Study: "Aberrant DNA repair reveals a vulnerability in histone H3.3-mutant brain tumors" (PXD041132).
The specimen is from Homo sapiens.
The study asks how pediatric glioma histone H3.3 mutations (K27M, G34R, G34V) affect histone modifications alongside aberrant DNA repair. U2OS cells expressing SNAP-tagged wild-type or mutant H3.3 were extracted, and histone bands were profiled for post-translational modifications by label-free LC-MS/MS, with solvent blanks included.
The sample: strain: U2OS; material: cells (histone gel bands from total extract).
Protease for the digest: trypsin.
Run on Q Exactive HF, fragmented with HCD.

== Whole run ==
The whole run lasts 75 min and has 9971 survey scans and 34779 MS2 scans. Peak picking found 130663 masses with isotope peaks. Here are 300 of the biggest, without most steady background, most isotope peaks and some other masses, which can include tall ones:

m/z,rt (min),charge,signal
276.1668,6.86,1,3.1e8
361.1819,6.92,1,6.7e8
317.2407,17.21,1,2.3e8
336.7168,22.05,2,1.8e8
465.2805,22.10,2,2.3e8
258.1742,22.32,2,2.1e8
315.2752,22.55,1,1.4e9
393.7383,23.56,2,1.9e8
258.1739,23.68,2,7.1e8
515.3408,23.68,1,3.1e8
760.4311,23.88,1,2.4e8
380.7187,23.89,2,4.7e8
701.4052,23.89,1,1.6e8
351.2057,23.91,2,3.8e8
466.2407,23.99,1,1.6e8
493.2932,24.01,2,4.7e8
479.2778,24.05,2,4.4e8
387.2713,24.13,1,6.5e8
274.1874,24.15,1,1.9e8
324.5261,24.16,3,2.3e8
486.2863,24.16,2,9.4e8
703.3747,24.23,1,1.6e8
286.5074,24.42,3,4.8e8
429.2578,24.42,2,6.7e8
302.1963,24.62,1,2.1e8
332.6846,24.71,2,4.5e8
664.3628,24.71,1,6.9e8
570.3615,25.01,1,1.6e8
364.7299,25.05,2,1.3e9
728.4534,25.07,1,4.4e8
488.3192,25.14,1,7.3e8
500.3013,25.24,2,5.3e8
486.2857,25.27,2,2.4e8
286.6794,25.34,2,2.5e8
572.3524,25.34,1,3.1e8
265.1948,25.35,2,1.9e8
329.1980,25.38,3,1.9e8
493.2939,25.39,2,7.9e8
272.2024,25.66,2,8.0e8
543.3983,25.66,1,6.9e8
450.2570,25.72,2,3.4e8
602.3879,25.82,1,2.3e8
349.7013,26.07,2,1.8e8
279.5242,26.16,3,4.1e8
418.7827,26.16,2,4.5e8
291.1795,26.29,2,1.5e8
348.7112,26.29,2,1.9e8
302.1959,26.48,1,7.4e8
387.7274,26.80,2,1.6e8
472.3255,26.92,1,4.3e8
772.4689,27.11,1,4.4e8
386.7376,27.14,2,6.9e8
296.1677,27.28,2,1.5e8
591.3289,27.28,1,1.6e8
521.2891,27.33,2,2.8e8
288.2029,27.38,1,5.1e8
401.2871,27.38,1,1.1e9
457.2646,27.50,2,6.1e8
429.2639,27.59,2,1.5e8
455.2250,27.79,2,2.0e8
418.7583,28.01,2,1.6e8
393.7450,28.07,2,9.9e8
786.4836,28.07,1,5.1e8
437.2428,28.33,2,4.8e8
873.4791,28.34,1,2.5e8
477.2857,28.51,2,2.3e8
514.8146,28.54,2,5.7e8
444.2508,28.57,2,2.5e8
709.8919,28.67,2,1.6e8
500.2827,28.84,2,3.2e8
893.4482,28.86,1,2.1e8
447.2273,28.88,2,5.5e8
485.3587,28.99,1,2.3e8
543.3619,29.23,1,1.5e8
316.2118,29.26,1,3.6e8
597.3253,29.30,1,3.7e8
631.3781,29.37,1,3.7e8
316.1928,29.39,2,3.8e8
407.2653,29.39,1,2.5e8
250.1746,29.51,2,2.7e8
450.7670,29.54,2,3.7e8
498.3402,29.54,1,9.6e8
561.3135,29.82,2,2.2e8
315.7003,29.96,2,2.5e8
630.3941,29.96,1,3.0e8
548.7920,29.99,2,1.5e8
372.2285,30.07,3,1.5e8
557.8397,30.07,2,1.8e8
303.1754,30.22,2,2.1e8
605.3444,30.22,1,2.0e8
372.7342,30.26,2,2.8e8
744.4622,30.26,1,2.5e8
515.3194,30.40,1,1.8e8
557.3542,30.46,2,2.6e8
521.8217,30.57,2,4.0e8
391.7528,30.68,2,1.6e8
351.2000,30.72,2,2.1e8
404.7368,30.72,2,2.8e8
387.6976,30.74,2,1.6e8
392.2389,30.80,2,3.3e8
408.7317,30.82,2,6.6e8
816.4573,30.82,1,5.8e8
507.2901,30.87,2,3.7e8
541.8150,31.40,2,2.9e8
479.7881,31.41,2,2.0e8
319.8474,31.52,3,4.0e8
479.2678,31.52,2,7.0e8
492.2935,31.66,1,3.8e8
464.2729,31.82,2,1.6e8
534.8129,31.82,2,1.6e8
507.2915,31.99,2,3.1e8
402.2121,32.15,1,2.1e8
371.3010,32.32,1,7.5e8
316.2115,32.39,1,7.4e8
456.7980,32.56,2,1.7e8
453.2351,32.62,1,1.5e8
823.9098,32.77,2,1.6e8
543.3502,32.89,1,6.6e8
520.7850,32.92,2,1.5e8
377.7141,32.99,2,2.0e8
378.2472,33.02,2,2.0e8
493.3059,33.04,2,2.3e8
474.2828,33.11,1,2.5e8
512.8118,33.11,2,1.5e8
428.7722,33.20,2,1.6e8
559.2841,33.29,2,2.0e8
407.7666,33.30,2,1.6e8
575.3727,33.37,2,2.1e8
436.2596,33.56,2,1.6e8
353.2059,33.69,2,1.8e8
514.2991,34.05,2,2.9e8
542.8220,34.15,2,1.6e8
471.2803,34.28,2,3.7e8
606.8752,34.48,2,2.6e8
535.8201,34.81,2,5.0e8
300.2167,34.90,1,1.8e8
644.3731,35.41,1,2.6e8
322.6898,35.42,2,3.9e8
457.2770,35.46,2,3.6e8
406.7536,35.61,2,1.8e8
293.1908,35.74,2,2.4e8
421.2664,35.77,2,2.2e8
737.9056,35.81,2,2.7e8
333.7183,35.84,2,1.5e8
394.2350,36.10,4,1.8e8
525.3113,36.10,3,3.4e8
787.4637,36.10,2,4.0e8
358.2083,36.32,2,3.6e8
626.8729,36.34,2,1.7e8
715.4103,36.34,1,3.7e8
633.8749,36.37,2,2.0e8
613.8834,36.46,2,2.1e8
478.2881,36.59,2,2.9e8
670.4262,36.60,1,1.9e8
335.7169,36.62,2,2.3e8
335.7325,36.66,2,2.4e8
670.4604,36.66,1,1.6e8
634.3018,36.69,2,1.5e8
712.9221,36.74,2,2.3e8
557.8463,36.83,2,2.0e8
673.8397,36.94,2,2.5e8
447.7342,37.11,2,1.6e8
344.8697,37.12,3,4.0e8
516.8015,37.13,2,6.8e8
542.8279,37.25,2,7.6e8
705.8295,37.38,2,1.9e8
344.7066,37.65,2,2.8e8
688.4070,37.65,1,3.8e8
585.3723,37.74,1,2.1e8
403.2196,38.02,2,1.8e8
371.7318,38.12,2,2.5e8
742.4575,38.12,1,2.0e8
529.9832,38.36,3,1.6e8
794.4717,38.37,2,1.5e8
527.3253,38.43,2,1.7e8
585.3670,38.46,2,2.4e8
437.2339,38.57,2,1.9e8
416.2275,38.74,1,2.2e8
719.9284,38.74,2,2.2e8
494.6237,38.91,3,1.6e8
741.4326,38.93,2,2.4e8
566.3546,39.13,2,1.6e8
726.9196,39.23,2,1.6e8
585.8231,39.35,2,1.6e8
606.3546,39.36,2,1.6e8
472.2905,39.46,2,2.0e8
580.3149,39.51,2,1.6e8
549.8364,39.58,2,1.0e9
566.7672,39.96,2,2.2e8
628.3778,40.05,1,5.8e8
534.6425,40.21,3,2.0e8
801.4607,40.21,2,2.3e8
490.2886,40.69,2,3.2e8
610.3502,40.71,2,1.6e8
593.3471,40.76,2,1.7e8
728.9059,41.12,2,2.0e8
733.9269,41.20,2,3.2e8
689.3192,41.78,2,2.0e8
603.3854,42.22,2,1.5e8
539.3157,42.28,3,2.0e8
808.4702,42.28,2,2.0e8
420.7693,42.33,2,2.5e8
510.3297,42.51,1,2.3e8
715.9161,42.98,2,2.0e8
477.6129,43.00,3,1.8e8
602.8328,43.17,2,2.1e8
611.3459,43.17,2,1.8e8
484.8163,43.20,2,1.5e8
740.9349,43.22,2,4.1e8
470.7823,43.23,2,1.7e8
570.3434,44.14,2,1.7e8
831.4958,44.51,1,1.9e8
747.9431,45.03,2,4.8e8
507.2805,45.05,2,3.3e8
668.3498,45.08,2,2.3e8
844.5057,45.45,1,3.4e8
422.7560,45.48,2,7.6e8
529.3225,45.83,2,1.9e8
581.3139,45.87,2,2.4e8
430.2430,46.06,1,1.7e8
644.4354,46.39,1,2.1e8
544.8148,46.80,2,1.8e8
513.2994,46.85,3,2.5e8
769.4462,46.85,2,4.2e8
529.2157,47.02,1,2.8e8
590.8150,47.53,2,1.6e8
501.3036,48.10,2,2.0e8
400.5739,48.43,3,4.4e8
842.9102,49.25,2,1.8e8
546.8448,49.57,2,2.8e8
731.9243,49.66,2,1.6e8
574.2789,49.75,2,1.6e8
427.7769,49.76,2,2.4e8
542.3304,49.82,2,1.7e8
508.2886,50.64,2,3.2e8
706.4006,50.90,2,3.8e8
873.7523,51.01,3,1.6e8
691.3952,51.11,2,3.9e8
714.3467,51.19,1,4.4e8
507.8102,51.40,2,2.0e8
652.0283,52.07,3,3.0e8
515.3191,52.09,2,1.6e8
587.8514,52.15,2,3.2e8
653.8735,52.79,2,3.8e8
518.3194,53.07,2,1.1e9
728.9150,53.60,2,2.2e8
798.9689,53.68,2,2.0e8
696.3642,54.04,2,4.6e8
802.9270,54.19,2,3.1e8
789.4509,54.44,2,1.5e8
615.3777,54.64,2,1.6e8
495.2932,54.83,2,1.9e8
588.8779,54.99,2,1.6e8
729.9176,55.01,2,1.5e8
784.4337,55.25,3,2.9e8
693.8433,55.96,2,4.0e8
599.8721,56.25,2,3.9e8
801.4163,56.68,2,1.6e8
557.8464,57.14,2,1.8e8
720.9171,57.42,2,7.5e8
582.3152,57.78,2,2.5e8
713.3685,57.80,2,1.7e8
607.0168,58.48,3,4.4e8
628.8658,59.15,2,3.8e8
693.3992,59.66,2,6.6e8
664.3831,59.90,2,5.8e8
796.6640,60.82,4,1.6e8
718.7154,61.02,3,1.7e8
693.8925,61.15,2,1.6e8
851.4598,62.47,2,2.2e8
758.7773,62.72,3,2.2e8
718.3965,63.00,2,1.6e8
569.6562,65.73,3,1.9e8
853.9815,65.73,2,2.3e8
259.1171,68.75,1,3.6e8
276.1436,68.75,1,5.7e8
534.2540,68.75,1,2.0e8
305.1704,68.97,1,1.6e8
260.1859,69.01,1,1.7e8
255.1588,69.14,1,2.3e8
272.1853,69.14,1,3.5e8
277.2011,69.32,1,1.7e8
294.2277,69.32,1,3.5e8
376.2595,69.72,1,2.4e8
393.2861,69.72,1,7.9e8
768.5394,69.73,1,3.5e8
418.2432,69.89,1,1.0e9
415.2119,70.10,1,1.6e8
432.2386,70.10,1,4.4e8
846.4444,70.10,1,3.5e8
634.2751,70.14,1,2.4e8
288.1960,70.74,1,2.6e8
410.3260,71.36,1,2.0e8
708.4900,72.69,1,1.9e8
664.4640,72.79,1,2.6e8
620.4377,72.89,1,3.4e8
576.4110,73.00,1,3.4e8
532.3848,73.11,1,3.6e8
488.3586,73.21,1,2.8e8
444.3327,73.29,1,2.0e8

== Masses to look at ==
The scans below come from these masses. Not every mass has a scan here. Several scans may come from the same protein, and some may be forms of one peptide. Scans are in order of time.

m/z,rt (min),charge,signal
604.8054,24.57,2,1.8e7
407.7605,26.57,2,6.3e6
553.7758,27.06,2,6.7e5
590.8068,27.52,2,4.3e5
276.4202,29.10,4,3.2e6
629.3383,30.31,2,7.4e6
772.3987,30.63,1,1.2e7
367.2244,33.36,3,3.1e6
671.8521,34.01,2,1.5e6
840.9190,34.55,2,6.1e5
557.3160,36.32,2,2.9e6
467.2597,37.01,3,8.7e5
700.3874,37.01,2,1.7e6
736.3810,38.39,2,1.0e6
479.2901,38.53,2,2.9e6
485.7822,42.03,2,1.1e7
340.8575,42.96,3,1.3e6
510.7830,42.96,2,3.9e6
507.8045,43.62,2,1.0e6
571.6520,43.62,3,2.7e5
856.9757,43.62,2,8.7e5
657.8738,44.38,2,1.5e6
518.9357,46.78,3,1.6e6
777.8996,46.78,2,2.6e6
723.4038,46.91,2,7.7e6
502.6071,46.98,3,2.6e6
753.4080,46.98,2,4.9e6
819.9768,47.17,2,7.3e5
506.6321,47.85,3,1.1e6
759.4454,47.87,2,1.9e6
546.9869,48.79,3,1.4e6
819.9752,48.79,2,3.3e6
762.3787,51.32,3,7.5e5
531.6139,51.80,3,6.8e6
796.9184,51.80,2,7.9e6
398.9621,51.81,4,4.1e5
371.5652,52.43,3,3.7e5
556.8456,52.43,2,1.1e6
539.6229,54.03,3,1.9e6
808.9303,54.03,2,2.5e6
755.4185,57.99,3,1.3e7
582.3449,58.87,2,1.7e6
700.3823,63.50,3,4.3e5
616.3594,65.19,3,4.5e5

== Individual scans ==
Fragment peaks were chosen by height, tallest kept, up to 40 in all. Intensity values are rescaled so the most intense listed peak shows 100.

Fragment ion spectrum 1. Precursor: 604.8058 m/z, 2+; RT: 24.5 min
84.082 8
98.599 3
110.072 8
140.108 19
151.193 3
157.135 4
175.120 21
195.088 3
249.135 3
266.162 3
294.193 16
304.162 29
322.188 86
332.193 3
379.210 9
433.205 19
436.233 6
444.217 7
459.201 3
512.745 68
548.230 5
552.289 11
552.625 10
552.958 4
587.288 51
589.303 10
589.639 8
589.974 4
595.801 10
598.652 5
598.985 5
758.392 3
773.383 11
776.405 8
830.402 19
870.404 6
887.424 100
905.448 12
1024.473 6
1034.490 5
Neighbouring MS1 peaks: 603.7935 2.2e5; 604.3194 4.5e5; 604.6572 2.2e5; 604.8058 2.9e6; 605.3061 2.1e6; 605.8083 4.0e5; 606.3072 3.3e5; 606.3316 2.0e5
Best candidate: K(prop)HGGPKDEER, probability 0.60 / (prop)-KHGGPKDEER, probability 0.30
These differ only in where the modification sits.
From: Superoxide dismutase [Cu-Zn] (SOD1, P00441)
Peak annotations (top candidate):
imm(K-17)	84.082
imm(H)	110.072
a1	157.135
y1	175.120
internal-HG	195.088
a2	294.193
y2	304.162
b2	322.188
b3	379.210
y3	433.205
b4	436.233
y8(2+)	444.217
y9(2+)	512.745
y4	548.230
p-18(2+)	595.801
b7-18	758.392
y6	773.383
b7	776.405
y7	830.402
y8-17	870.404
y8	887.424
b8	905.448
y9	1024.473
b9	1034.490

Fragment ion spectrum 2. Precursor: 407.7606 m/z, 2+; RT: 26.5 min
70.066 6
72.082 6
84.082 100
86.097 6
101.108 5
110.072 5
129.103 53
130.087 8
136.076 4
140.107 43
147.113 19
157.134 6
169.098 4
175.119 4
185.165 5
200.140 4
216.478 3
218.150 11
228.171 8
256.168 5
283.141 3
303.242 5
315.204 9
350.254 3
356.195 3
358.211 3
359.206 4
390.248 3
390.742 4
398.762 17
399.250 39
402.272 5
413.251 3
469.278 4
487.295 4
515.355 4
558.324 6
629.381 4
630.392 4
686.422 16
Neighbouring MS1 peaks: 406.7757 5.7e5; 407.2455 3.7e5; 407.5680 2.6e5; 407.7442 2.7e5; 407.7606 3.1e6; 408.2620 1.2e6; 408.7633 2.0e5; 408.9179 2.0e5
Best candidate: KGNLK(prop)AK, probability 0.90
From: Large ribosomal subunit protein eL6 (RPL6, Q02878)
Peak annotations:
imm(K-17)	84.082
imm(L/I)	86.097
a1	101.108
y1-18	129.103
y1-17	130.087
y1	147.113
b2-17	169.098
y2-18	200.140
y2	218.150
b3-17	283.141
y5(2+)	315.204
p-17(2+)	399.250
y3	402.272
b4	413.251
internal-GNLK(prop)	469.278
y4	515.355
y6	686.422

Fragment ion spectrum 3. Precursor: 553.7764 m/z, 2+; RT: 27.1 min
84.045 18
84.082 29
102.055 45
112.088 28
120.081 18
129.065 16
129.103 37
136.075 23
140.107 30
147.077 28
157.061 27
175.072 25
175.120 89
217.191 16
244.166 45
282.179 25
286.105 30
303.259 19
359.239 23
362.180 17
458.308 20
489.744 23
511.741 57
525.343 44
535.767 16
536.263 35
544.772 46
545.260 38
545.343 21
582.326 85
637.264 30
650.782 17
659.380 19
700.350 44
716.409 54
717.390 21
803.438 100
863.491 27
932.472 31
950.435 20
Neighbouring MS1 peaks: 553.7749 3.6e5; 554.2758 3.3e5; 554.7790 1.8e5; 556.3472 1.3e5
Best candidate: SSESGNSVK(prop)R, probability 0.90
From: PSME3-interacting protein (PSME3IP1, Q9GZU8)
Peak annotations:
imm(E-18)	84.045
imm(E)	102.055
imm(R-17)	112.088
a2	147.077
b2-18	157.061
b2	175.072
y1	175.120
b3-18	286.105
y2	359.239
y3	458.308
p-18(2+)	544.772
p-17(2+)	545.260
y4	545.343
y5	659.380
y6	716.409
y7	803.438
y8	932.472

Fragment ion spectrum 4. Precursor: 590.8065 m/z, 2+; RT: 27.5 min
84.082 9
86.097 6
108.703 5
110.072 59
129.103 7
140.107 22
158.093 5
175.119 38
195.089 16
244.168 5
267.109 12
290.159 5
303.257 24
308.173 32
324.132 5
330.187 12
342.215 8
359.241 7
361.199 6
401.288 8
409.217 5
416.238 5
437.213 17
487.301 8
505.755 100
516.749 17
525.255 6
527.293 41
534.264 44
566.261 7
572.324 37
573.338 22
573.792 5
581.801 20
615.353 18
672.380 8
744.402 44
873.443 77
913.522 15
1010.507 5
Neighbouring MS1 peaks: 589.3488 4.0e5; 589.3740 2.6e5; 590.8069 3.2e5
Best candidate: LGHEEQQK(prop)R, probability 0.90
From: Reticulocalbin-2 (RCN2, Q14257)
Peak annotations:
imm(L/I)	86.097
imm(H)	110.072
y1-17	158.093
y1	175.119
internal-GH	195.089
internal-HE	267.109
b3-18	290.159
b3	308.173
internal-GHE	324.132
y2-17	342.215
y2	359.241
a4	409.217
b4	437.213
y3	487.301
y7(2+)	505.755
y8-18(2+)	525.255
y8(2+)	534.264
b5	566.261
p-18(2+)	581.801
y4	615.353
y5	744.402
y6	873.443
y7	1010.507

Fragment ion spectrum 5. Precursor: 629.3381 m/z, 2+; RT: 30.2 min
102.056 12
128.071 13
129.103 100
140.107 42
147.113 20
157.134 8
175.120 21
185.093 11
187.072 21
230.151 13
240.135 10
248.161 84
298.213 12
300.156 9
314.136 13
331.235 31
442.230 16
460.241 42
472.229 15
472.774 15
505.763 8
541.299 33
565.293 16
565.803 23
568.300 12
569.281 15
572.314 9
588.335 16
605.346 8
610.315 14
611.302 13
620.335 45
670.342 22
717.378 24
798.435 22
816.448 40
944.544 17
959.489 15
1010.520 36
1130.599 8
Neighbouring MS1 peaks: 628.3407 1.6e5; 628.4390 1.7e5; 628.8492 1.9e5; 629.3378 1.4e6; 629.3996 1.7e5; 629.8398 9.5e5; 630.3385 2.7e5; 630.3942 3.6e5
Best candidate: none found

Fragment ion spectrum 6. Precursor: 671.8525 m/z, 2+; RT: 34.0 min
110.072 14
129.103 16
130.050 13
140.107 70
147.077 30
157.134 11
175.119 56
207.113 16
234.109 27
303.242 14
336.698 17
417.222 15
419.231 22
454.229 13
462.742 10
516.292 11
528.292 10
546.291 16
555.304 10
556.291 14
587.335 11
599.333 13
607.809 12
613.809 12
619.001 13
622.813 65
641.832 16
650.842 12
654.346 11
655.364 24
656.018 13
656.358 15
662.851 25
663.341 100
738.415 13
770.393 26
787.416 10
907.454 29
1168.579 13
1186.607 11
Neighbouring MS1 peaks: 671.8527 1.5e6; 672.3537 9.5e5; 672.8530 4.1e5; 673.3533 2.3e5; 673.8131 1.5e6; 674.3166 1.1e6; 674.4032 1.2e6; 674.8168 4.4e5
Best candidate: SFK(prop)HDVRGNAR, probability 0.85 / another sequence or form, probability 0.15
From: Heat shock 70 kDa protein 14 (HSPA14, Q0VDF9)
Peak annotations:
imm(H)	110.072
y1	175.119
a2	207.113
y6(2+)	336.698
y4	417.222
b3	419.231
y8-17(2+)	454.229
y8(2+)	462.742
a4	528.292
y9-17(2+)	546.291
b4	556.291
y6-17	655.364
p-18(2+)	662.851
p-17(2+)	663.341
b6	770.393
y7	787.416
y8-17	907.454
b10	1168.579

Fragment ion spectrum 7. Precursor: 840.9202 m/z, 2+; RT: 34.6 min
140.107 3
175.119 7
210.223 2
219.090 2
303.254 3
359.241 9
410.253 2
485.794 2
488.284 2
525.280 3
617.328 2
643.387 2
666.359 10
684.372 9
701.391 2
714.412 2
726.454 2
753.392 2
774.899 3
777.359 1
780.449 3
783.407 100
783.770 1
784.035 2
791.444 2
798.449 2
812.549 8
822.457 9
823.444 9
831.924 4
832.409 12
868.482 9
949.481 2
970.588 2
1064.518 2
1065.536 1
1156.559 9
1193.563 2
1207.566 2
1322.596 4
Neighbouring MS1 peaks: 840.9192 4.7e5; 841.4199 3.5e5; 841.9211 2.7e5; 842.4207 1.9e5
Best candidate: DGPVRPQNAEEEK(prop)R, probability 0.40 / another sequence or form, probability 0.60
From: Zinc transporter SLC39A7 (SLC39A7, Q92504), if the peptide is right
Peak annotations:
y1	175.119
y2	359.241
internal-GPVR	410.253
y3	488.284
b5	525.280
y4	617.328
y13-17(2+)	774.899
y13(2+)	783.407
p-18(2+)	831.924
p-17(2+)	832.409
b10	1064.518
y9	1156.559
b11	1193.563
b12	1322.596

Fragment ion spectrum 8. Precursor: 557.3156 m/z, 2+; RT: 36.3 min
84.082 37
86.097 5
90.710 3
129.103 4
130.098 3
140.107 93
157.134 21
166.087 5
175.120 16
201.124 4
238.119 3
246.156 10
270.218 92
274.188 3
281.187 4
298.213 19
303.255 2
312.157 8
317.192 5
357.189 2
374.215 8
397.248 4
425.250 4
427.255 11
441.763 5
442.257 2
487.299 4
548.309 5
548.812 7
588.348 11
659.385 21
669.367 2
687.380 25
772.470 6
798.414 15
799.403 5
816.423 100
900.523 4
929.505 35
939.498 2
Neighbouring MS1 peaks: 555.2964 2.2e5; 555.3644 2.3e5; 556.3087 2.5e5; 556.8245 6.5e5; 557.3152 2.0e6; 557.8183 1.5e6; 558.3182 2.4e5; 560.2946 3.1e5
Best candidate: K(prop)LEEK(prop)QAR, probability 0.90
From: DDRGK domain-containing protein 1 (DDRGK1, Q96HY6)
Peak annotations:
imm(L/I)	86.097
a1	157.134
y1	175.120
y2	246.156
a2	270.218
b2-17	281.187
b2	298.213
y3-17	357.189
y3	374.215
b3	427.255
p-18(2+)	548.309
p-18(2+) iso1	548.812
y5-18	669.367
y5	687.380
y6-18	798.414
y6-17	799.403
y6	816.423
y7	929.505

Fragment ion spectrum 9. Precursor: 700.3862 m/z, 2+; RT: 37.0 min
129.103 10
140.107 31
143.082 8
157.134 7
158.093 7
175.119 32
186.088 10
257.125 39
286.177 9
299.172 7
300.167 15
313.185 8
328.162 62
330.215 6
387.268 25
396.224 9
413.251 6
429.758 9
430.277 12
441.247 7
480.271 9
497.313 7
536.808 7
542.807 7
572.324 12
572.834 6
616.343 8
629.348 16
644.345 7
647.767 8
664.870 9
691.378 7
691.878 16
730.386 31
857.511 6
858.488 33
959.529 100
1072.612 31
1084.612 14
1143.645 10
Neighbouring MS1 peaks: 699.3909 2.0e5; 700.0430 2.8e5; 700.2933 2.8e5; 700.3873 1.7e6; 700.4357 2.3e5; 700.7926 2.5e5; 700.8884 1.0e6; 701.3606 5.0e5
Best candidate: AANAITKNNDLVR, probability 0.99
From: Tropomodulin-3 (TMOD3, Q9NYL9)
Peak annotations:
b2	143.082
y1-17	158.093
y1	175.119
internal-AN	186.088
b3	257.125
internal-AIT	286.177
internal-NAI	299.172
a4	300.167
b4	328.162
y3	387.268
a5	413.251
b5	441.247
y8(2+)	480.271
y9(2+)	536.808
y10(2+)	572.324
y5	616.343
y11(2+)	629.348
y12(2+)	664.870
p-18(2+)	691.378
p-17(2+)	691.878
y6	730.386
y7	858.488
y8	959.529
y9	1072.612
y10	1143.645

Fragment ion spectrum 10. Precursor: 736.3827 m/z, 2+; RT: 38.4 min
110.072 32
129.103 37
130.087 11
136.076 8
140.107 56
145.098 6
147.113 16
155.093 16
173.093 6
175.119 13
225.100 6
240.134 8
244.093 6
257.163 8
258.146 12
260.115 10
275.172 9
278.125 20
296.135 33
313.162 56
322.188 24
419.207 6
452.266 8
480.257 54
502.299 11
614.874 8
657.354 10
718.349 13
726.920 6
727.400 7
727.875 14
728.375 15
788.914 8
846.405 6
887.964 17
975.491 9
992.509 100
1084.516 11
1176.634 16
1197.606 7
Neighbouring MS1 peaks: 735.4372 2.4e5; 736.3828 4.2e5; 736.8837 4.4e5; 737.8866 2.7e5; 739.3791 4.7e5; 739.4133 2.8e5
Best candidate: ASHK(prop)PTYENLQK, probability 0.90
From: ADP-ribose glycohydrolase OARD1 (OARD1, Q9Y530)
Peak annotations:
imm(H)	110.072
y1-18	129.103
y1-17	130.087
imm(Y)	136.076
y1	147.113
internal-SH	225.100
internal-EN	244.093
y2-18	257.163
y2-17	258.146
y2	275.172
b3-18	278.125
b3	296.135
internal-HK(prop)	322.188
a4	452.266
b4	480.257
y4	502.299
y10(2+)	657.354
p-17(2+)	727.875
p-17(2+) iso1	728.375
y8-17	975.491
y8	992.509
b9	1084.516
y9	1176.634
b10	1197.606

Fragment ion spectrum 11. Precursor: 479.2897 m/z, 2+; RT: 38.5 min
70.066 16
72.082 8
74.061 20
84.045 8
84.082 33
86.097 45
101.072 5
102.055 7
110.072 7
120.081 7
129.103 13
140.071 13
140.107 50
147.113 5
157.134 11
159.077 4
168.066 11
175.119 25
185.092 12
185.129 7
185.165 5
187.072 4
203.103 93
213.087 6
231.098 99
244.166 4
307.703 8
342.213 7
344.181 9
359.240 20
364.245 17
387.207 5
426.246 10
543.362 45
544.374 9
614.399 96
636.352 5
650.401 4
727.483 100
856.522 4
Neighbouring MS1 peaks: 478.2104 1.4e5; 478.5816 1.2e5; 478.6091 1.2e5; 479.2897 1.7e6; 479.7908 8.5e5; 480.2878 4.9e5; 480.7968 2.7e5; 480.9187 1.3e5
Best candidate: TELAK(prop)K(prop)R, probability 0.90
From: Putative RNA-binding protein Luc7-like 1 (LUC7L, Q9NQ29)
Peak annotations:
a1	74.061
imm(E-18)	84.045
imm(L/I)	86.097
imm(E)	102.055
internal-LA-28	157.134
y1	175.119
internal-LA	185.129
a2	203.103
b2-18	213.087
b2	231.098
y4(2+)	307.703
y2-17	342.213
b3	344.181
y2	359.240
y5(2+)	364.245
y3	543.362
y4	614.399
y5	727.483
y6	856.522

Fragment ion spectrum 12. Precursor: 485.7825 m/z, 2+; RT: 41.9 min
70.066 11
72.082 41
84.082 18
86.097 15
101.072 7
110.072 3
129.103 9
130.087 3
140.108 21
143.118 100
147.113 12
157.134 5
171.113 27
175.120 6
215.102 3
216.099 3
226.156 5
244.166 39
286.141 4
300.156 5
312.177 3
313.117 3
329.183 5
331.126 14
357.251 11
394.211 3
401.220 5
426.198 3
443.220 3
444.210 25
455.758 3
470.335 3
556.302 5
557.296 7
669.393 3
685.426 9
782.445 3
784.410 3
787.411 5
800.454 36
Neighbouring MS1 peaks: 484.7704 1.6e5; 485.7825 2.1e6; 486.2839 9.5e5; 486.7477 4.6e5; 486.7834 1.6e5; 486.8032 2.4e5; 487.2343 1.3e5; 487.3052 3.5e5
Best candidate: AVDSQILPK, probability 0.99
From: Large ribosomal subunit protein eL6 (RPL6, Q02878)
Peak annotations:
imm(P)	70.066
imm(V)	72.082
imm(K-17)	84.082
imm(L/I)	86.097
imm(Q)	101.072
y1-18	129.103
y1-17	130.087
a2	143.118
y1	147.113
b2	171.113
internal-VD	215.102
internal-SQ	216.099
y2-18	226.156
y2	244.166
b3	286.141
internal-DSQ-18	313.117
internal-SQI	329.183
internal-DSQ	331.126
y3	357.251
internal-DSQI	444.210
y4	470.335
y6	685.426
y7-18	782.445
y7	800.454

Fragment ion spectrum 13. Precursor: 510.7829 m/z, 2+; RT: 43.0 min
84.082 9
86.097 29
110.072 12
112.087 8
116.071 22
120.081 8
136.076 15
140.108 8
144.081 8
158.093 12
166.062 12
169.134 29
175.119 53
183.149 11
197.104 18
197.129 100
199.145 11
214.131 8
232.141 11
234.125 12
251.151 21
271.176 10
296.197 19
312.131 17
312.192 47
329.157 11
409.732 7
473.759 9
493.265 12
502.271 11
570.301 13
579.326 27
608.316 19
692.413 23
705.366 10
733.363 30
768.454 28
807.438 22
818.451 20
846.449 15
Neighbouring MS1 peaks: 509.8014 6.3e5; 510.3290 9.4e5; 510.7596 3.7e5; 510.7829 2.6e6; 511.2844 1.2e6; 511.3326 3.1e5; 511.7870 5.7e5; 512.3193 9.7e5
Best candidate: GRDLGAYLR, probability 0.99
From: Ubiquinol-cytochrome c reductase complex assembly factor 2 (UQCC2, Q9BRT2)
Peak annotations:
imm(L/I)	86.097
imm(R-17)	112.087
imm(Y)	136.076
y1-17	158.093
y1	175.119
b2-17	197.104
b2	214.131
y2-17	271.176
b3-17	312.131
b3	329.157
y8-17(2+)	473.759
p-17(2+)	502.271
b6	570.301
y5	579.326
y6	692.413
a7	705.366
b7	733.363
y7	807.438
a8	818.451
b8	846.449

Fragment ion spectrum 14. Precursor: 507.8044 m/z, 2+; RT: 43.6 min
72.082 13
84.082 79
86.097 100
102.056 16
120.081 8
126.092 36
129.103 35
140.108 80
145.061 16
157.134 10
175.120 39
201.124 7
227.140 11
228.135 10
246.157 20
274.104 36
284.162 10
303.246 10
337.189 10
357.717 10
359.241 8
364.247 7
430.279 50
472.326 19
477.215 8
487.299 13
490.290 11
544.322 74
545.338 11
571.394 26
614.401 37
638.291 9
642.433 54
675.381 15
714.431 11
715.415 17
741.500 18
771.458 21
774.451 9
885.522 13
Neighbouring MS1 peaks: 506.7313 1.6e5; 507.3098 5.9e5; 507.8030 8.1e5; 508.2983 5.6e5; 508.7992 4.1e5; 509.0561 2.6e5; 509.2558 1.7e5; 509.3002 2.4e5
Best candidate: SGEVAVLK(prop)R, probability 0.90
From: ADP-ribose glycohydrolase OARD1 (OARD1, Q9Y530)
Peak annotations:
imm(V)	72.082
imm(L/I)	86.097
imm(E)	102.056
b2	145.061
y1	175.120
b3	274.104
y2	359.241
y3	472.326
y4	571.394
y5	642.433
y6	741.500

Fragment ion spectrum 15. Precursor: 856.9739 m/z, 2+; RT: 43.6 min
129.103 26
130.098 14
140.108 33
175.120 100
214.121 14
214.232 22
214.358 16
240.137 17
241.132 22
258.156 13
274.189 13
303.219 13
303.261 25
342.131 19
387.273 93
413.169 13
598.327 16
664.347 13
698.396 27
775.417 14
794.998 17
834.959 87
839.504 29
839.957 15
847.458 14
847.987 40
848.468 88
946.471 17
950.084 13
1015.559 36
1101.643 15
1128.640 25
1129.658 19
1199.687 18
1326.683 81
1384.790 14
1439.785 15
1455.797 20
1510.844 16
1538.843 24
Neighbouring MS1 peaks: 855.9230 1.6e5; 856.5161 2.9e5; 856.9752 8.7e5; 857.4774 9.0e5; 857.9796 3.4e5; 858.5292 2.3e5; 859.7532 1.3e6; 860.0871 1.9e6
Best candidate: TRAANAITK(prop)NNDLVR, probability 0.90
From: Tropomodulin-3 (TMOD3, Q9NYL9)
Peak annotations:
y1	175.120
b2-17	241.132
b2	258.156
y2	274.189
y3	387.273
y5-18	598.327
b7	698.396
p-17(2+)	848.468
y8	1015.559
y9	1128.640
y10	1199.687
b12	1326.683
b13	1439.785
y13	1455.797
a14	1510.844
b14	1538.843

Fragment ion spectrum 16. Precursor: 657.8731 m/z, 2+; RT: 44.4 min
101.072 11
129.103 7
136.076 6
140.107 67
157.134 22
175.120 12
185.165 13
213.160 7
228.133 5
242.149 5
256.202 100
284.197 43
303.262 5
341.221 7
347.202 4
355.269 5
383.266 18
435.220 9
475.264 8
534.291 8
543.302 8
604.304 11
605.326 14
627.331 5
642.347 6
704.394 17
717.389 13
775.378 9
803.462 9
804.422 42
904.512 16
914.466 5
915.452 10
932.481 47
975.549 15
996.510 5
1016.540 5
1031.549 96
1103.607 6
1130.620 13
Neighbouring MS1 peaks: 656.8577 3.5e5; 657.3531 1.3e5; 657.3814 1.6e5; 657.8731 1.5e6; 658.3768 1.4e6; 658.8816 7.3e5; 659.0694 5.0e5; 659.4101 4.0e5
Best candidate: K(prop)VVQSLEQTAR, probability 0.90
From: Translin (TSN, Q15631)
Peak annotations:
imm(Q)	101.072
a1	157.134
y1	175.120
internal-VQ	228.133
a2	256.202
b2	284.197
y3	347.202
a3	355.269
b3	383.266
y4	475.264
y5	604.304
y6	717.389
y7	804.422
y8-18	914.466
y8-17	915.452
y8	932.481
y9	1031.549
y10	1130.620

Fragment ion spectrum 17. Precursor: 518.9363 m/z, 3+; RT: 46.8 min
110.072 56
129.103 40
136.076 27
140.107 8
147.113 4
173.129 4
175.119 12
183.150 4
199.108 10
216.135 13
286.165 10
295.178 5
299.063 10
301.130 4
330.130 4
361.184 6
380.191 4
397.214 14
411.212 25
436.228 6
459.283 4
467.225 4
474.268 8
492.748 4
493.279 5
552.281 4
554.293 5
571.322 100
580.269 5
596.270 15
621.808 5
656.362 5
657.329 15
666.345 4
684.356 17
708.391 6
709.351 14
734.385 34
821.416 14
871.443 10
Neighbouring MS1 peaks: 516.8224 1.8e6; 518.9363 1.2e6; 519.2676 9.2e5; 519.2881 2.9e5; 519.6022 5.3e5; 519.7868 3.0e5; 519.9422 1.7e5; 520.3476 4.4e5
Best candidate: GK(prop)AEELHYPLGER, probability 0.90
From: Reticulocalbin-2 (RCN2, Q14257)
Peak annotations:
imm(H)	110.072
imm(Y)	136.076
y1	175.119
y5(2+)	286.165
b3-18	295.178
internal-HY	301.130
internal-AEE	330.130
y3	361.184
internal-ELH	380.191
b7(2+)	411.212
y7(2+)	436.228
y4	474.268
b8(2+)	492.748
y5-17	554.293
y5	571.322
y10(2+)	621.808
a6	656.362
y11(2+)	657.329
b6-18	666.345
b6	684.356
y6	734.385
b7	821.416
y7	871.443

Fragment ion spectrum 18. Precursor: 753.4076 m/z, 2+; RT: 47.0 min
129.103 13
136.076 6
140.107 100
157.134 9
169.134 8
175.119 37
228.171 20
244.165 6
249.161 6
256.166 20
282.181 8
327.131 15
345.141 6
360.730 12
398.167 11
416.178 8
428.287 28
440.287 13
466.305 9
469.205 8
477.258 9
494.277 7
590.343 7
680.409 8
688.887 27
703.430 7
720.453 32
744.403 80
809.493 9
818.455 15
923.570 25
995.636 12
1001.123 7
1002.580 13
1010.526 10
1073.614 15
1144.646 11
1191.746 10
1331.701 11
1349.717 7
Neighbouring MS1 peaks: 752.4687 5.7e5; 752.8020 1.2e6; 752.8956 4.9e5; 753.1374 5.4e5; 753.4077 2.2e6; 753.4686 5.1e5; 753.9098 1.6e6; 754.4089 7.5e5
Best candidate: ESQAAK(prop)DLLYRR, probability 0.90
From: Sorting nexin-6 (SNX6, Q9UNH7)
Peak annotations:
imm(Y)	136.076
y1	175.119
internal-AK(prop)-28	228.171
internal-AK(prop)	256.166
b3-18	327.131
b3	345.141
b4-18	398.167
b4	416.178
b5-18	469.205
y3-17	477.258
y4-17	590.343
y11(2+)	688.887
y5-17	703.430
y5	720.453
p-18(2+)	744.403
y6-17	818.455
y7-17	1002.580
y8-17	1073.614
y9-17	1144.646
b11	1331.701

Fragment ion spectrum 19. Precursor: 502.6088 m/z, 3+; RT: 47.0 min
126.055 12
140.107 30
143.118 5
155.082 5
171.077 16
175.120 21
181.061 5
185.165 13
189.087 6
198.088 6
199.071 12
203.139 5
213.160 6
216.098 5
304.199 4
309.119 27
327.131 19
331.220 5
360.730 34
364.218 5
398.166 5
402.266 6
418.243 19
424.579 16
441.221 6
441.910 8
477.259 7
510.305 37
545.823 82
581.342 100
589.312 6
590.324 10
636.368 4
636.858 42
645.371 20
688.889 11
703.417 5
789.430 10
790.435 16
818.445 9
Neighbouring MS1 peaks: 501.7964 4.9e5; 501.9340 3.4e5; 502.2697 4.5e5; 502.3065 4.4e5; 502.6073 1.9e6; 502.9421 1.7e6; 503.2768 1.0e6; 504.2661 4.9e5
Best candidate: ESQAAK(prop)DLLYRR, probability 0.90
From: Sorting nexin-6 (SNX6, Q9UNH7)
Peak annotations:
y1	175.120
a2	189.087
internal-SQ-18	198.088
b2-18	199.071
internal-SQ	216.098
b3-18	327.131
y2	331.220
y5(2+)	360.730
b4-18	398.166
y6(2+)	418.243
b8-18(2+)	441.221
y3-17	477.259
y7(2+)	510.305
y8(2+)	545.823
y9(2+)	581.342
y10-18(2+)	636.368
y10-17(2+)	636.858
y10(2+)	645.371
y11(2+)	688.889

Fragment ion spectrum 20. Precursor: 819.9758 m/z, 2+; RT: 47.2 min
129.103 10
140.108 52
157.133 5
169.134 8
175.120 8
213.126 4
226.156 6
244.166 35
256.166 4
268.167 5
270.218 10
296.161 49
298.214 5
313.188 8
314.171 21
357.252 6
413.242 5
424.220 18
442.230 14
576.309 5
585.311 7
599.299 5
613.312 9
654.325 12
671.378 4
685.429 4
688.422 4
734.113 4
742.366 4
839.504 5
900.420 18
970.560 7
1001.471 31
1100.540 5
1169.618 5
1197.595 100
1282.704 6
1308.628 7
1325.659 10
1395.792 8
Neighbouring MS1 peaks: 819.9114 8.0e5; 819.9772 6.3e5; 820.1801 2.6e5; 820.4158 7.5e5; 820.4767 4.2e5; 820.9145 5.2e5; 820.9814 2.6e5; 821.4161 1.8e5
Compared with scan 12, this peptide measures about 668.39 Da heavier. The peaks in common include that scan's y2, y3 and y6. Moved by the same mass: that scan's b2 to 839.504 (b7 here).
Best candidate: K(prop)IDQKAVDSQILPK, probability 0.90
From: Large ribosomal subunit protein eL6 (RPL6, Q02878)
Peak annotations:
y1-18	129.103
a1	157.133
y2-18	226.156
y2	244.166
a2	270.218
b2	298.214
y3	357.252
b3	413.242
b10-18(2+)	576.309
b10(2+)	585.311
y12(2+)	671.378
y6	685.429
b7	839.504
y9	970.560
b10	1169.618
b11	1282.704
b12	1395.792

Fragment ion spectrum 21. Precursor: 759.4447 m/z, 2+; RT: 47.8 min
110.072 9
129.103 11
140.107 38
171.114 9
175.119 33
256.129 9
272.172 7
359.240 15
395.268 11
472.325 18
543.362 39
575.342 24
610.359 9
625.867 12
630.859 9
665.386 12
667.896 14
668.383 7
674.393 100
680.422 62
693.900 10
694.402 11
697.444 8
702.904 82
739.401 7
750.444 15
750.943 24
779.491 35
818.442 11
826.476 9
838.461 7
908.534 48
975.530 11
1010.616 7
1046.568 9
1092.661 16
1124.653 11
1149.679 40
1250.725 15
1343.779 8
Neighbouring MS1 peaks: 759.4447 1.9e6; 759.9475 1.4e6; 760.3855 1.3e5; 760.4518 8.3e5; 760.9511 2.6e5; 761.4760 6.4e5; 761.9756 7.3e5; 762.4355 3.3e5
Best candidate: LGPTGK(prop)EVHALK(prop)R, probability 0.90
From: Ankyrin repeat domain-containing protein 54 (ANKRD54, Q6NXT1)
Peak annotations:
imm(H)	110.072
b2	171.114
y1	175.119
internal-GPT	256.129
y2	359.240
y3	472.325
y4	543.362
y9(2+)	575.342
b6	610.359
y10(2+)	625.867
y11-18(2+)	665.386
y11(2+)	674.393
y5	680.422
y12-18(2+)	693.900
y12-18(2+) iso1	694.402
y12(2+)	702.904
b7	739.401
p-18(2+)	750.444
p-18(2+) iso1	750.943
y6	779.491
y7	908.534
b9	975.530
b10	1046.568
y8	1092.661
y9	1149.679
y10	1250.725
b12	1343.779

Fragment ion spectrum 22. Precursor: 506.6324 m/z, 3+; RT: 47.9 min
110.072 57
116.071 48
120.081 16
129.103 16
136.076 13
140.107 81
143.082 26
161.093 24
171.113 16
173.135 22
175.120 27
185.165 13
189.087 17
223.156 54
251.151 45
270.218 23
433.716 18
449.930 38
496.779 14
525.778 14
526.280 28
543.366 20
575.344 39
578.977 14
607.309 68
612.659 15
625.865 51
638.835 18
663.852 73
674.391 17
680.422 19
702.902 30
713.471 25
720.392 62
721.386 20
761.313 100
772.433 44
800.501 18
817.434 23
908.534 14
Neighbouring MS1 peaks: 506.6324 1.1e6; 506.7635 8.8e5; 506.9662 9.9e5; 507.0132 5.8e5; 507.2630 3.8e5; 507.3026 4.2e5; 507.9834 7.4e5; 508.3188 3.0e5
The same neutral mass as scan 21, in a different charge state and at about the same time. Recurring here: scan 21's y1, y4, y5, y7, y9(2+), y10(2+), y11(2+) and y12(2+).
Best candidate: LGPTGK(prop)EVHALK(prop)R, probability 0.85 / another sequence or form, probability 0.15
From: Ankyrin repeat domain-containing protein 54 (ANKRD54, Q6NXT1)
Peak annotations:
imm(H)	110.072
b2	171.113
y1	175.120
y11(3+)	449.930
y4	543.366
y9(2+)	575.344
y10(2+)	625.865
y11(2+)	674.391
y5	680.422
y12(2+)	702.902
b7-18	721.386
y7	908.534

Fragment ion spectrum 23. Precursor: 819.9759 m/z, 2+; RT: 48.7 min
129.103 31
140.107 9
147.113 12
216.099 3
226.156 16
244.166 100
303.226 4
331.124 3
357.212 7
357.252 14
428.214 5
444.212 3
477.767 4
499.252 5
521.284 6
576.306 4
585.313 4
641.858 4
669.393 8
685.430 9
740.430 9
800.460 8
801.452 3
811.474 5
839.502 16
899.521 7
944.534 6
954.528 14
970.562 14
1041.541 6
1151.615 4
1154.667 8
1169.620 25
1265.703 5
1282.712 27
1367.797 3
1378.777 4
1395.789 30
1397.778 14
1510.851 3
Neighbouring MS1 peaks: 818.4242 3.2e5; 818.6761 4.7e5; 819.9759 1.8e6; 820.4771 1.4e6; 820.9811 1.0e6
The same precursor as scan 20. A modification may sit on another residue here, which would move the fragments between the two sites. The peaks in common include scan 20's b10, b10(2+), b11, b12, y2, y3, y6 and y9.
Best candidate: KIDQK(prop)AVDSQILPK, probability 0.90
From: Large ribosomal subunit protein eL6 (RPL6, Q02878)
Peak annotations:
y1-18	129.103
y1	147.113
internal-SQ	216.099
y2-18	226.156
y2	244.166
internal-DSQ	331.124
b3	357.212
y3	357.252
internal-DQK(prop)	428.214
internal-DSQI	444.212
b8(2+)	477.767
internal-DQK(prop)A	499.252
b9(2+)	521.284
b10-18(2+)	576.306
b10(2+)	585.313
b11(2+)	641.858
b5	669.393
y6	685.430
b6	740.430
y7	800.460
b7	839.502
y8	899.521
b8	954.528
y9	970.562
b10-18	1151.615
b10	1169.620
y11-17	1265.703
b11	1282.712
a12	1367.797
b12-17	1378.777
b12	1395.789
y12	1397.778
y13	1510.851

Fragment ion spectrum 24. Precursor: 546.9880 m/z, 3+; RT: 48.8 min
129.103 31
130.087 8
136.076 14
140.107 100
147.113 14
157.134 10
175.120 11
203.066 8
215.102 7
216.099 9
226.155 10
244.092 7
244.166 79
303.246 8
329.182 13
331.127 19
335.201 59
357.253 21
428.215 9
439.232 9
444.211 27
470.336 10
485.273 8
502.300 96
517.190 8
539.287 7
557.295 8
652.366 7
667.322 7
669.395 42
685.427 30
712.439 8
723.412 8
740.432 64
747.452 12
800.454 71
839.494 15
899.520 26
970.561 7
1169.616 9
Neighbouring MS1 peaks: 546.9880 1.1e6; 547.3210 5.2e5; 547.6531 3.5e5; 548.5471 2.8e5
The same neutral mass as scan 23, at another charge and at about the same time. The peaks in common include scan 23's b10, y1, y2, y3, y6, y7, y8 and y9.
Best candidate: KIDQK(prop)AVDSQILPK, probability 0.90
From: Large ribosomal subunit protein eL6 (RPL6, Q02878)
Peak annotations:
y1-18	129.103
y1-17	130.087
y1	147.113
internal-DS	203.066
internal-VD	215.102
internal-SQ	216.099
y2-18	226.155
internal-DQ	244.092
y2	244.166
internal-SQI	329.182
internal-DSQ	331.127
b5(2+)	335.201
y3	357.253
internal-DQK(prop)	428.215
internal-DSQI	444.211
y4	470.336
b4	485.273
b5-17	652.366
b5	669.395
y6	685.427
a6	712.439
b6-17	723.412
b6	740.432
y7	800.454
b7	839.494
y8	899.520
y9	970.561
b10	1169.616

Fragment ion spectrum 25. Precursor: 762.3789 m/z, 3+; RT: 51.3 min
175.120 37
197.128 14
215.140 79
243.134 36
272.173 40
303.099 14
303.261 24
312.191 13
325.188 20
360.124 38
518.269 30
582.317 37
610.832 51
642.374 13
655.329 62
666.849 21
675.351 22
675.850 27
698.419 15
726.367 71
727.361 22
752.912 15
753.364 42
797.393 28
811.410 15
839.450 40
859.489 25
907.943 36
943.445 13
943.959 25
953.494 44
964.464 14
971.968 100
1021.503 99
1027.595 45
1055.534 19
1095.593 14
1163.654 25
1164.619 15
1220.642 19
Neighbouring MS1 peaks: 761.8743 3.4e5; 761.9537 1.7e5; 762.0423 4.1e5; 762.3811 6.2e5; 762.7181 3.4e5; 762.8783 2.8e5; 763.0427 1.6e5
Best candidate: EIVGASTNWRDHVK(prop)AMEER as its M+1 isotope, probability 0.40 / another sequence or form, probability 0.60
From: Acyl-coenzyme A thioesterase 9, mitochondrial (ACOT9, Q9Y305), if the peptide is right
Peak annotations:
y1	175.120
a2	215.140
b2	243.134
y10-17(2+)	655.329
y14(2+)	907.943
y15(2+)	943.445
y16(2+)	971.968
y17(2+)	1021.503
y8	1055.534

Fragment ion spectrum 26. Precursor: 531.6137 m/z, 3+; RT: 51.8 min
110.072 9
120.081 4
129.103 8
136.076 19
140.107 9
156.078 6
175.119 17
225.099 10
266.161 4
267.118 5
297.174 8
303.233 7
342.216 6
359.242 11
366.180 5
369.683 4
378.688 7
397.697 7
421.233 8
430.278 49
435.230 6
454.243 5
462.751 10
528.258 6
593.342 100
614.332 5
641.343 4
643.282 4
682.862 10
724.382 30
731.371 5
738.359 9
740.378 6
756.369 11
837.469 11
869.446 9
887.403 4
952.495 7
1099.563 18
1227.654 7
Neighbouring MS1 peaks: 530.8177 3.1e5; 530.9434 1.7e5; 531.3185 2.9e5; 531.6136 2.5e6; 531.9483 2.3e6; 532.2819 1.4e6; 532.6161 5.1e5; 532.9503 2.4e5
Best candidate: LDHKFDLMYAK(prop)R, probability 0.90
From: Tubulin alpha-1A chain (TUBA1A, Q71U36) (or a close relative)
Peak annotations:
imm(H)	110.072
imm(F)	120.081
imm(Y)	136.076
y1	175.119
internal-HK	266.161
y4(2+)	297.174
y2-17	342.216
y2	359.242
b3	366.180
b6-18(2+)	369.683
b6(2+)	378.688
y3	430.278
b7(2+)	435.230
internal-DHKF	528.258
y4	593.342
y9(2+)	614.332
b5	641.343
y10(2+)	682.862
y5	724.382
y11-18(2+)	731.371
b6-18	738.359
y11(2+)	740.378
b6	756.369
y6	837.469
b7	869.446
y7	952.495
y8	1099.563
y9	1227.654

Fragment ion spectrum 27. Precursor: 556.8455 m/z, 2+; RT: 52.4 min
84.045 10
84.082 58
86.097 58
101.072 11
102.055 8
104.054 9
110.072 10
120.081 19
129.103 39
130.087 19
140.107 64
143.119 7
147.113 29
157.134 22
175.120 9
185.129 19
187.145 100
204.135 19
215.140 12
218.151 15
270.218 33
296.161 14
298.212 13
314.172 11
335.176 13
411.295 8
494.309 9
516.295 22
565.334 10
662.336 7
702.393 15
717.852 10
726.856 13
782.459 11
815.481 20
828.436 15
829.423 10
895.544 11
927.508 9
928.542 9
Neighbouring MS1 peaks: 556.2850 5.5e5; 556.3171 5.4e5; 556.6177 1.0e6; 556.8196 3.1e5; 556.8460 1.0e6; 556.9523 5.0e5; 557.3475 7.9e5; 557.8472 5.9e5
Best candidate: K(prop)LLHSFLAK, probability 0.85 / another sequence or form, probability 0.15
From: Acyl-coenzyme A thioesterase 9, mitochondrial (ACOT9, Q9Y305)
Peak annotations:
imm(K-17)	84.082
imm(L/I)	86.097
imm(H)	110.072
imm(F)	120.081
y1-18	129.103
y1-17	130.087
y1	147.113
a1	157.134
y2	218.151
a2	270.218
b2	298.212
b3	411.295
y5	565.334
y6	702.393
b6	782.459
y7	815.481
b7	895.544

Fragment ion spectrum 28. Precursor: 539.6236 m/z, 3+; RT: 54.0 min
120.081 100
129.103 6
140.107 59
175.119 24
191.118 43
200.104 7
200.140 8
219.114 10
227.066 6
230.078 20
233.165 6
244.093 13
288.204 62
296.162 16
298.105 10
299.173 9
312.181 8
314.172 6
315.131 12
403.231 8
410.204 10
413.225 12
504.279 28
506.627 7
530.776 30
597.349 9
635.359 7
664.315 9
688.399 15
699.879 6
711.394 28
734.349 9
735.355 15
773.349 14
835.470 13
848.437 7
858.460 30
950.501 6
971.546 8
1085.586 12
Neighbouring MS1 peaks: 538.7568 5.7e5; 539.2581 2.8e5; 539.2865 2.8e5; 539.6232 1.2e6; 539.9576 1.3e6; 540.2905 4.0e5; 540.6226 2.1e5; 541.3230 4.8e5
Best candidate: AFEK(prop)NIFNK(prop)THR, probability 0.90
From: Coatomer subunit zeta-1 (COPZ1, P61923)
Peak annotations:
imm(F)	120.081
y1	175.119
a2	191.118
b2	219.114
internal-EK(prop)-18	296.162
y4(2+)	299.173
y2	312.181
internal-EK(prop)	314.172
y3	413.225
y4	597.349
y9(2+)	635.359
y10(2+)	699.879
y5	711.394
y6	858.460
y7	971.546
y8	1085.586

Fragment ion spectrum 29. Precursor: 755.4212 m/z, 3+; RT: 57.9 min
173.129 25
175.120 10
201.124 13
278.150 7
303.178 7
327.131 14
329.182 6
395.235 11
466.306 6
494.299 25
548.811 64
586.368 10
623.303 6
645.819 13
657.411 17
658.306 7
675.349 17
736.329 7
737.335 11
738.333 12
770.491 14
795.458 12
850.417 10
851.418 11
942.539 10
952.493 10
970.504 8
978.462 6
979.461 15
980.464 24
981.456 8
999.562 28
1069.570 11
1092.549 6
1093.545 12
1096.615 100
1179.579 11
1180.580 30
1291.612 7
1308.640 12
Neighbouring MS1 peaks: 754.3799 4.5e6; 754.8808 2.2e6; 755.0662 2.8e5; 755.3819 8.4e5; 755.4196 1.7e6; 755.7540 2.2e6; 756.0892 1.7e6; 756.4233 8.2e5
Best candidate: VGINYQPPTVVPGGDLAK(prop)VQR, probability 0.90
From: Tubulin alpha-1A chain (TUBA1A, Q71U36) (or a close relative)
Peak annotations:
internal-TV-28	173.129
y1	175.120
internal-TV	201.124
y2	303.178
internal-PGGD	327.131
internal-PPTVV	494.299
y10(2+)	548.811
y4	586.368
y5	657.411
b6	675.349
y6	770.491
y15(2+)	795.458
y8	942.539
b9-18	952.493
b9	970.504
y9	999.562
b10	1069.570
y10	1096.615

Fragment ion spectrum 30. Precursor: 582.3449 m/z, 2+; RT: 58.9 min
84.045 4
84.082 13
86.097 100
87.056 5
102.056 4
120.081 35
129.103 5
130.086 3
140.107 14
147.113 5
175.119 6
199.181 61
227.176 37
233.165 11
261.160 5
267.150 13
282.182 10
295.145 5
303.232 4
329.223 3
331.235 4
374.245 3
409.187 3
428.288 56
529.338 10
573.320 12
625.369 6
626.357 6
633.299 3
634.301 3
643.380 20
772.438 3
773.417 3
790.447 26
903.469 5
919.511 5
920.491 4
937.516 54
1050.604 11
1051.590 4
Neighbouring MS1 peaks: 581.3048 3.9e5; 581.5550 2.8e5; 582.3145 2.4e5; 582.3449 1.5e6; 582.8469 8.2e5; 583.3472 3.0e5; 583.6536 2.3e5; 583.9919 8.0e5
Best candidate: ILFFNTPK(prop)K, probability 0.90
From: 26S proteasome non-ATPase regulatory subunit 8 (PSMD8, P48556)
Peak annotations:
imm(K-17)	84.082
imm(L/I)	86.097
imm(N)	87.056
imm(F)	120.081
y1-18	129.103
y1-17	130.086
y1	147.113
a2	199.181
b2	227.176
internal-LF-28	233.165
internal-LF	261.160
internal-FF-28	267.150
internal-PK(prop)	282.182
internal-FF	295.145
y2	331.235
b3	374.245
internal-FFN	409.187
y3	428.288
y4	529.338
y5-18	625.369
y5-17	626.357
y5	643.380
y6-18	772.438
y6-17	773.417
y6	790.447
y7-18	919.511
y7-17	920.491
y7	937.516
y8	1050.604

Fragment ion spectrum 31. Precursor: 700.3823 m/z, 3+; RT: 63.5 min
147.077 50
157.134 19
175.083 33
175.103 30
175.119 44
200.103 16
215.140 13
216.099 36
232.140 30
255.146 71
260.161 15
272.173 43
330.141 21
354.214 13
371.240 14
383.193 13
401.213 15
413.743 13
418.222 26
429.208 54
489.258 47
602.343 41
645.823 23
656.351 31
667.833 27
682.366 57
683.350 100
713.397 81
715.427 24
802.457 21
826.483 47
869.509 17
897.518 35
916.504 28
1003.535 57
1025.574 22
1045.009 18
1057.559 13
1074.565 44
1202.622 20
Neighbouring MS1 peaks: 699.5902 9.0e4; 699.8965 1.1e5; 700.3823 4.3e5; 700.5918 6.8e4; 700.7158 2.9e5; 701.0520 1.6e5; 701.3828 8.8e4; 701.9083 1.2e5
Best candidate: GRVSIAELAQASNSLIAWGR, probability 0.99
From: DDRGK domain-containing protein 1 (DDRGK1, Q96HY6)
Peak annotations:
y1	175.119
internal-AQ	200.103
y2	232.140
b8(2+)	413.743
y3	418.222
y4	489.258
y5	602.343
b7	713.397
y6	715.427
y7	802.457
b8	826.483
b9	897.518
y8	916.504
y9	1003.535
b10	1025.574
y10-17	1057.559
y10	1074.565
y11	1202.622

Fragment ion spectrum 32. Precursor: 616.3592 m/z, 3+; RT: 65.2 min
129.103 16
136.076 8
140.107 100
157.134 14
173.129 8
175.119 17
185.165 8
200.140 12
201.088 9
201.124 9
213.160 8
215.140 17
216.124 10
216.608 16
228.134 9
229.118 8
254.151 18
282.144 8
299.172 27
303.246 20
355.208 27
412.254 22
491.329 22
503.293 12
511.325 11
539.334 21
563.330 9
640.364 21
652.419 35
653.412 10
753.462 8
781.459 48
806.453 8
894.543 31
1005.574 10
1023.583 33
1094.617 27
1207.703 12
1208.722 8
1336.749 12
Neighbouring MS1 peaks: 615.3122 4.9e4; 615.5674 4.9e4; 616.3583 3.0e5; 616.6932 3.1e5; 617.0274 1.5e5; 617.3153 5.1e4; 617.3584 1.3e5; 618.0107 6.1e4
Best candidate: K(prop)NLVELAELELK(prop)HAK, probability 0.75 / (prop)-KNLVELAELELK(prop)HAK, probability 0.10
These differ only in where the modification sits.
From: Sorting nexin-6 (SNX6, Q9UNH7)
Peak annotations (top candidate):
y1-18	129.103
a1	157.134
internal-LV-28	185.165
y2-18	200.140
internal-AE	201.088
y2-17	201.124
internal-LV	213.160
internal-NL	228.134
internal-VE	229.118
b2-17	282.144
b2	299.172
y3	355.208
b3	412.254
y8-18(2+)	503.293
b4	511.325
y4	539.334
b5	640.364
y5	652.419
b6	753.462
y6	781.459
b13-18(2+)	806.453
y7	894.543
y8-18	1005.574
y8	1023.583
y9	1094.617
y10	1207.703
y11	1336.749

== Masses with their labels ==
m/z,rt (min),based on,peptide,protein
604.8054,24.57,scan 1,K(prop)HGGPKDEER (site uncertain),SOD1
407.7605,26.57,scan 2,KGNLK(prop)AK,RPL6
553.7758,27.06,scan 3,SSESGNSVK(prop)R,PSME3IP1
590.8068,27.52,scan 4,LGHEEQQK(prop)R,RCN2
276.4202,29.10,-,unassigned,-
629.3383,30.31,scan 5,unassigned,-
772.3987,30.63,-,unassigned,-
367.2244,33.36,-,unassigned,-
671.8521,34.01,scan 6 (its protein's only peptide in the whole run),SFK(prop)HDVRGNAR,HSPA14 (rests on one peptide)
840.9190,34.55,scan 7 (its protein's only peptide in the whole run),DGPVRPQNAEEEK(prop)R (only a guess),"SLC39A7, if the peptide is right (rests on one peptide)"
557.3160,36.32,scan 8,K(prop)LEEK(prop)QAR,DDRGK1
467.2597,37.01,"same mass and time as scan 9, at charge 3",AANAITKNNDLVR,TMOD3
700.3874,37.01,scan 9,AANAITKNNDLVR,TMOD3
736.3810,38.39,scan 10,ASHK(prop)PTYENLQK,OARD1
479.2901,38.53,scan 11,TELAK(prop)K(prop)R,LUC7L
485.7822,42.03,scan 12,AVDSQILPK,RPL6
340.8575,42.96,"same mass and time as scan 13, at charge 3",GRDLGAYLR,UQCC2
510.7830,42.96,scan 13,GRDLGAYLR,UQCC2
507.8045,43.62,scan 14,SGEVAVLK(prop)R,OARD1
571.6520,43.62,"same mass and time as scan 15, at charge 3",TRAANAITK(prop)NNDLVR,TMOD3
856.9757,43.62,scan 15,TRAANAITK(prop)NNDLVR,TMOD3
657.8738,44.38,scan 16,K(prop)VVQSLEQTAR,TSN
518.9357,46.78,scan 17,GK(prop)AEELHYPLGER,RCN2
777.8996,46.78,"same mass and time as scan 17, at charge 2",GK(prop)AEELHYPLGER,RCN2
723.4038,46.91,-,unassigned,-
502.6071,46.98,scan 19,ESQAAK(prop)DLLYRR,SNX6
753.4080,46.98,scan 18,ESQAAK(prop)DLLYRR,SNX6
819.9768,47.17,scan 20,K(prop)IDQKAVDSQILPK,RPL6
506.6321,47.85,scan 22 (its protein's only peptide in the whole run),LGPTGK(prop)EVHALK(prop)R,ANKRD54 (rests on one peptide)
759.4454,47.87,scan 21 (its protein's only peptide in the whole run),LGPTGK(prop)EVHALK(prop)R,ANKRD54 (rests on one peptide)
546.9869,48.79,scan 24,KIDQK(prop)AVDSQILPK,RPL6
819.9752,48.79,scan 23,KIDQK(prop)AVDSQILPK,RPL6
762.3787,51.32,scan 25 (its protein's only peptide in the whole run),EIVGASTNWRDHVK(prop)AMEER as its M+1 isotope (only a guess),"ACOT9, if the peptide is right (rests on one peptide)"
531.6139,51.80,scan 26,LDHKFDLMYAK(prop)R,TUBA1A (or a close relative)
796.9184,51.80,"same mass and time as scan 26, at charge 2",LDHKFDLMYAK(prop)R,TUBA1A (or a close relative)
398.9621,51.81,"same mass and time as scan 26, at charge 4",LDHKFDLMYAK(prop)R,TUBA1A (or a close relative)
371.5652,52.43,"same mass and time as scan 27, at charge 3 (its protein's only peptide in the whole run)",K(prop)LLHSFLAK,ACOT9 (rests on one peptide)
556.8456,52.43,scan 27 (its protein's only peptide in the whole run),K(prop)LLHSFLAK,ACOT9 (rests on one peptide)
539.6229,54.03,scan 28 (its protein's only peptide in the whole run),AFEK(prop)NIFNK(prop)THR,COPZ1 (rests on one peptide)
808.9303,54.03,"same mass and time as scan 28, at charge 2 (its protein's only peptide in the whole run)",AFEK(prop)NIFNK(prop)THR,COPZ1 (rests on one peptide)
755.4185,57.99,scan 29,VGINYQPPTVVPGGDLAK(prop)VQR,TUBA1A (or a close relative)
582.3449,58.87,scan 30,ILFFNTPK(prop)K,PSMD8
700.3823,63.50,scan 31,GRVSIAELAQASNSLIAWGR,DDRGK1
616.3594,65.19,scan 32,K(prop)NLVELAELELK(prop)HAK (site uncertain),SNX6

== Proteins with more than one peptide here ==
- Scans 2, 12, 20, 23 and 24: 3 peptides of Large ribosomal subunit protein eL6 (RPL6, Q02878). These scans cover residues 29-35 and 247-260 of its 288 residues.
- Scans 4 and 17: 2 peptides of Reticulocalbin-2 (RCN2, Q14257). These scans cover residues 23-35 and 57-65 of its 317 residues.
- Scans 8 and 31: 2 peptides of DDRGK domain-containing protein 1 (DDRGK1, Q96HY6). These scans cover residues 124-131 and 287-306 of its 314 residues.
- Scans 9 and 15: 2 peptides of Tropomodulin-3 (TMOD3, Q9NYL9). These scans cover residues 329-343 of its 352 residues.
- Scans 10 and 14: 2 peptides of ADP-ribose glycohydrolase OARD1 (OARD1, Q9Y530). These scans cover residues 65-73 and 87-98 of its 152 residues.
- Scans 18, 19 and 32: 2 peptides of Sorting nexin-6 (SNX6, Q9UNH7). These scans cover residues 302-313 and 375-389 of its 406 residues.
- Scans 26 and 29: 2 peptides of Tubulin alpha-1A chain (TUBA1A, Q71U36). These scans cover residues 353-373 and 391-402 of its 451 residues. Each could also come from a close relative.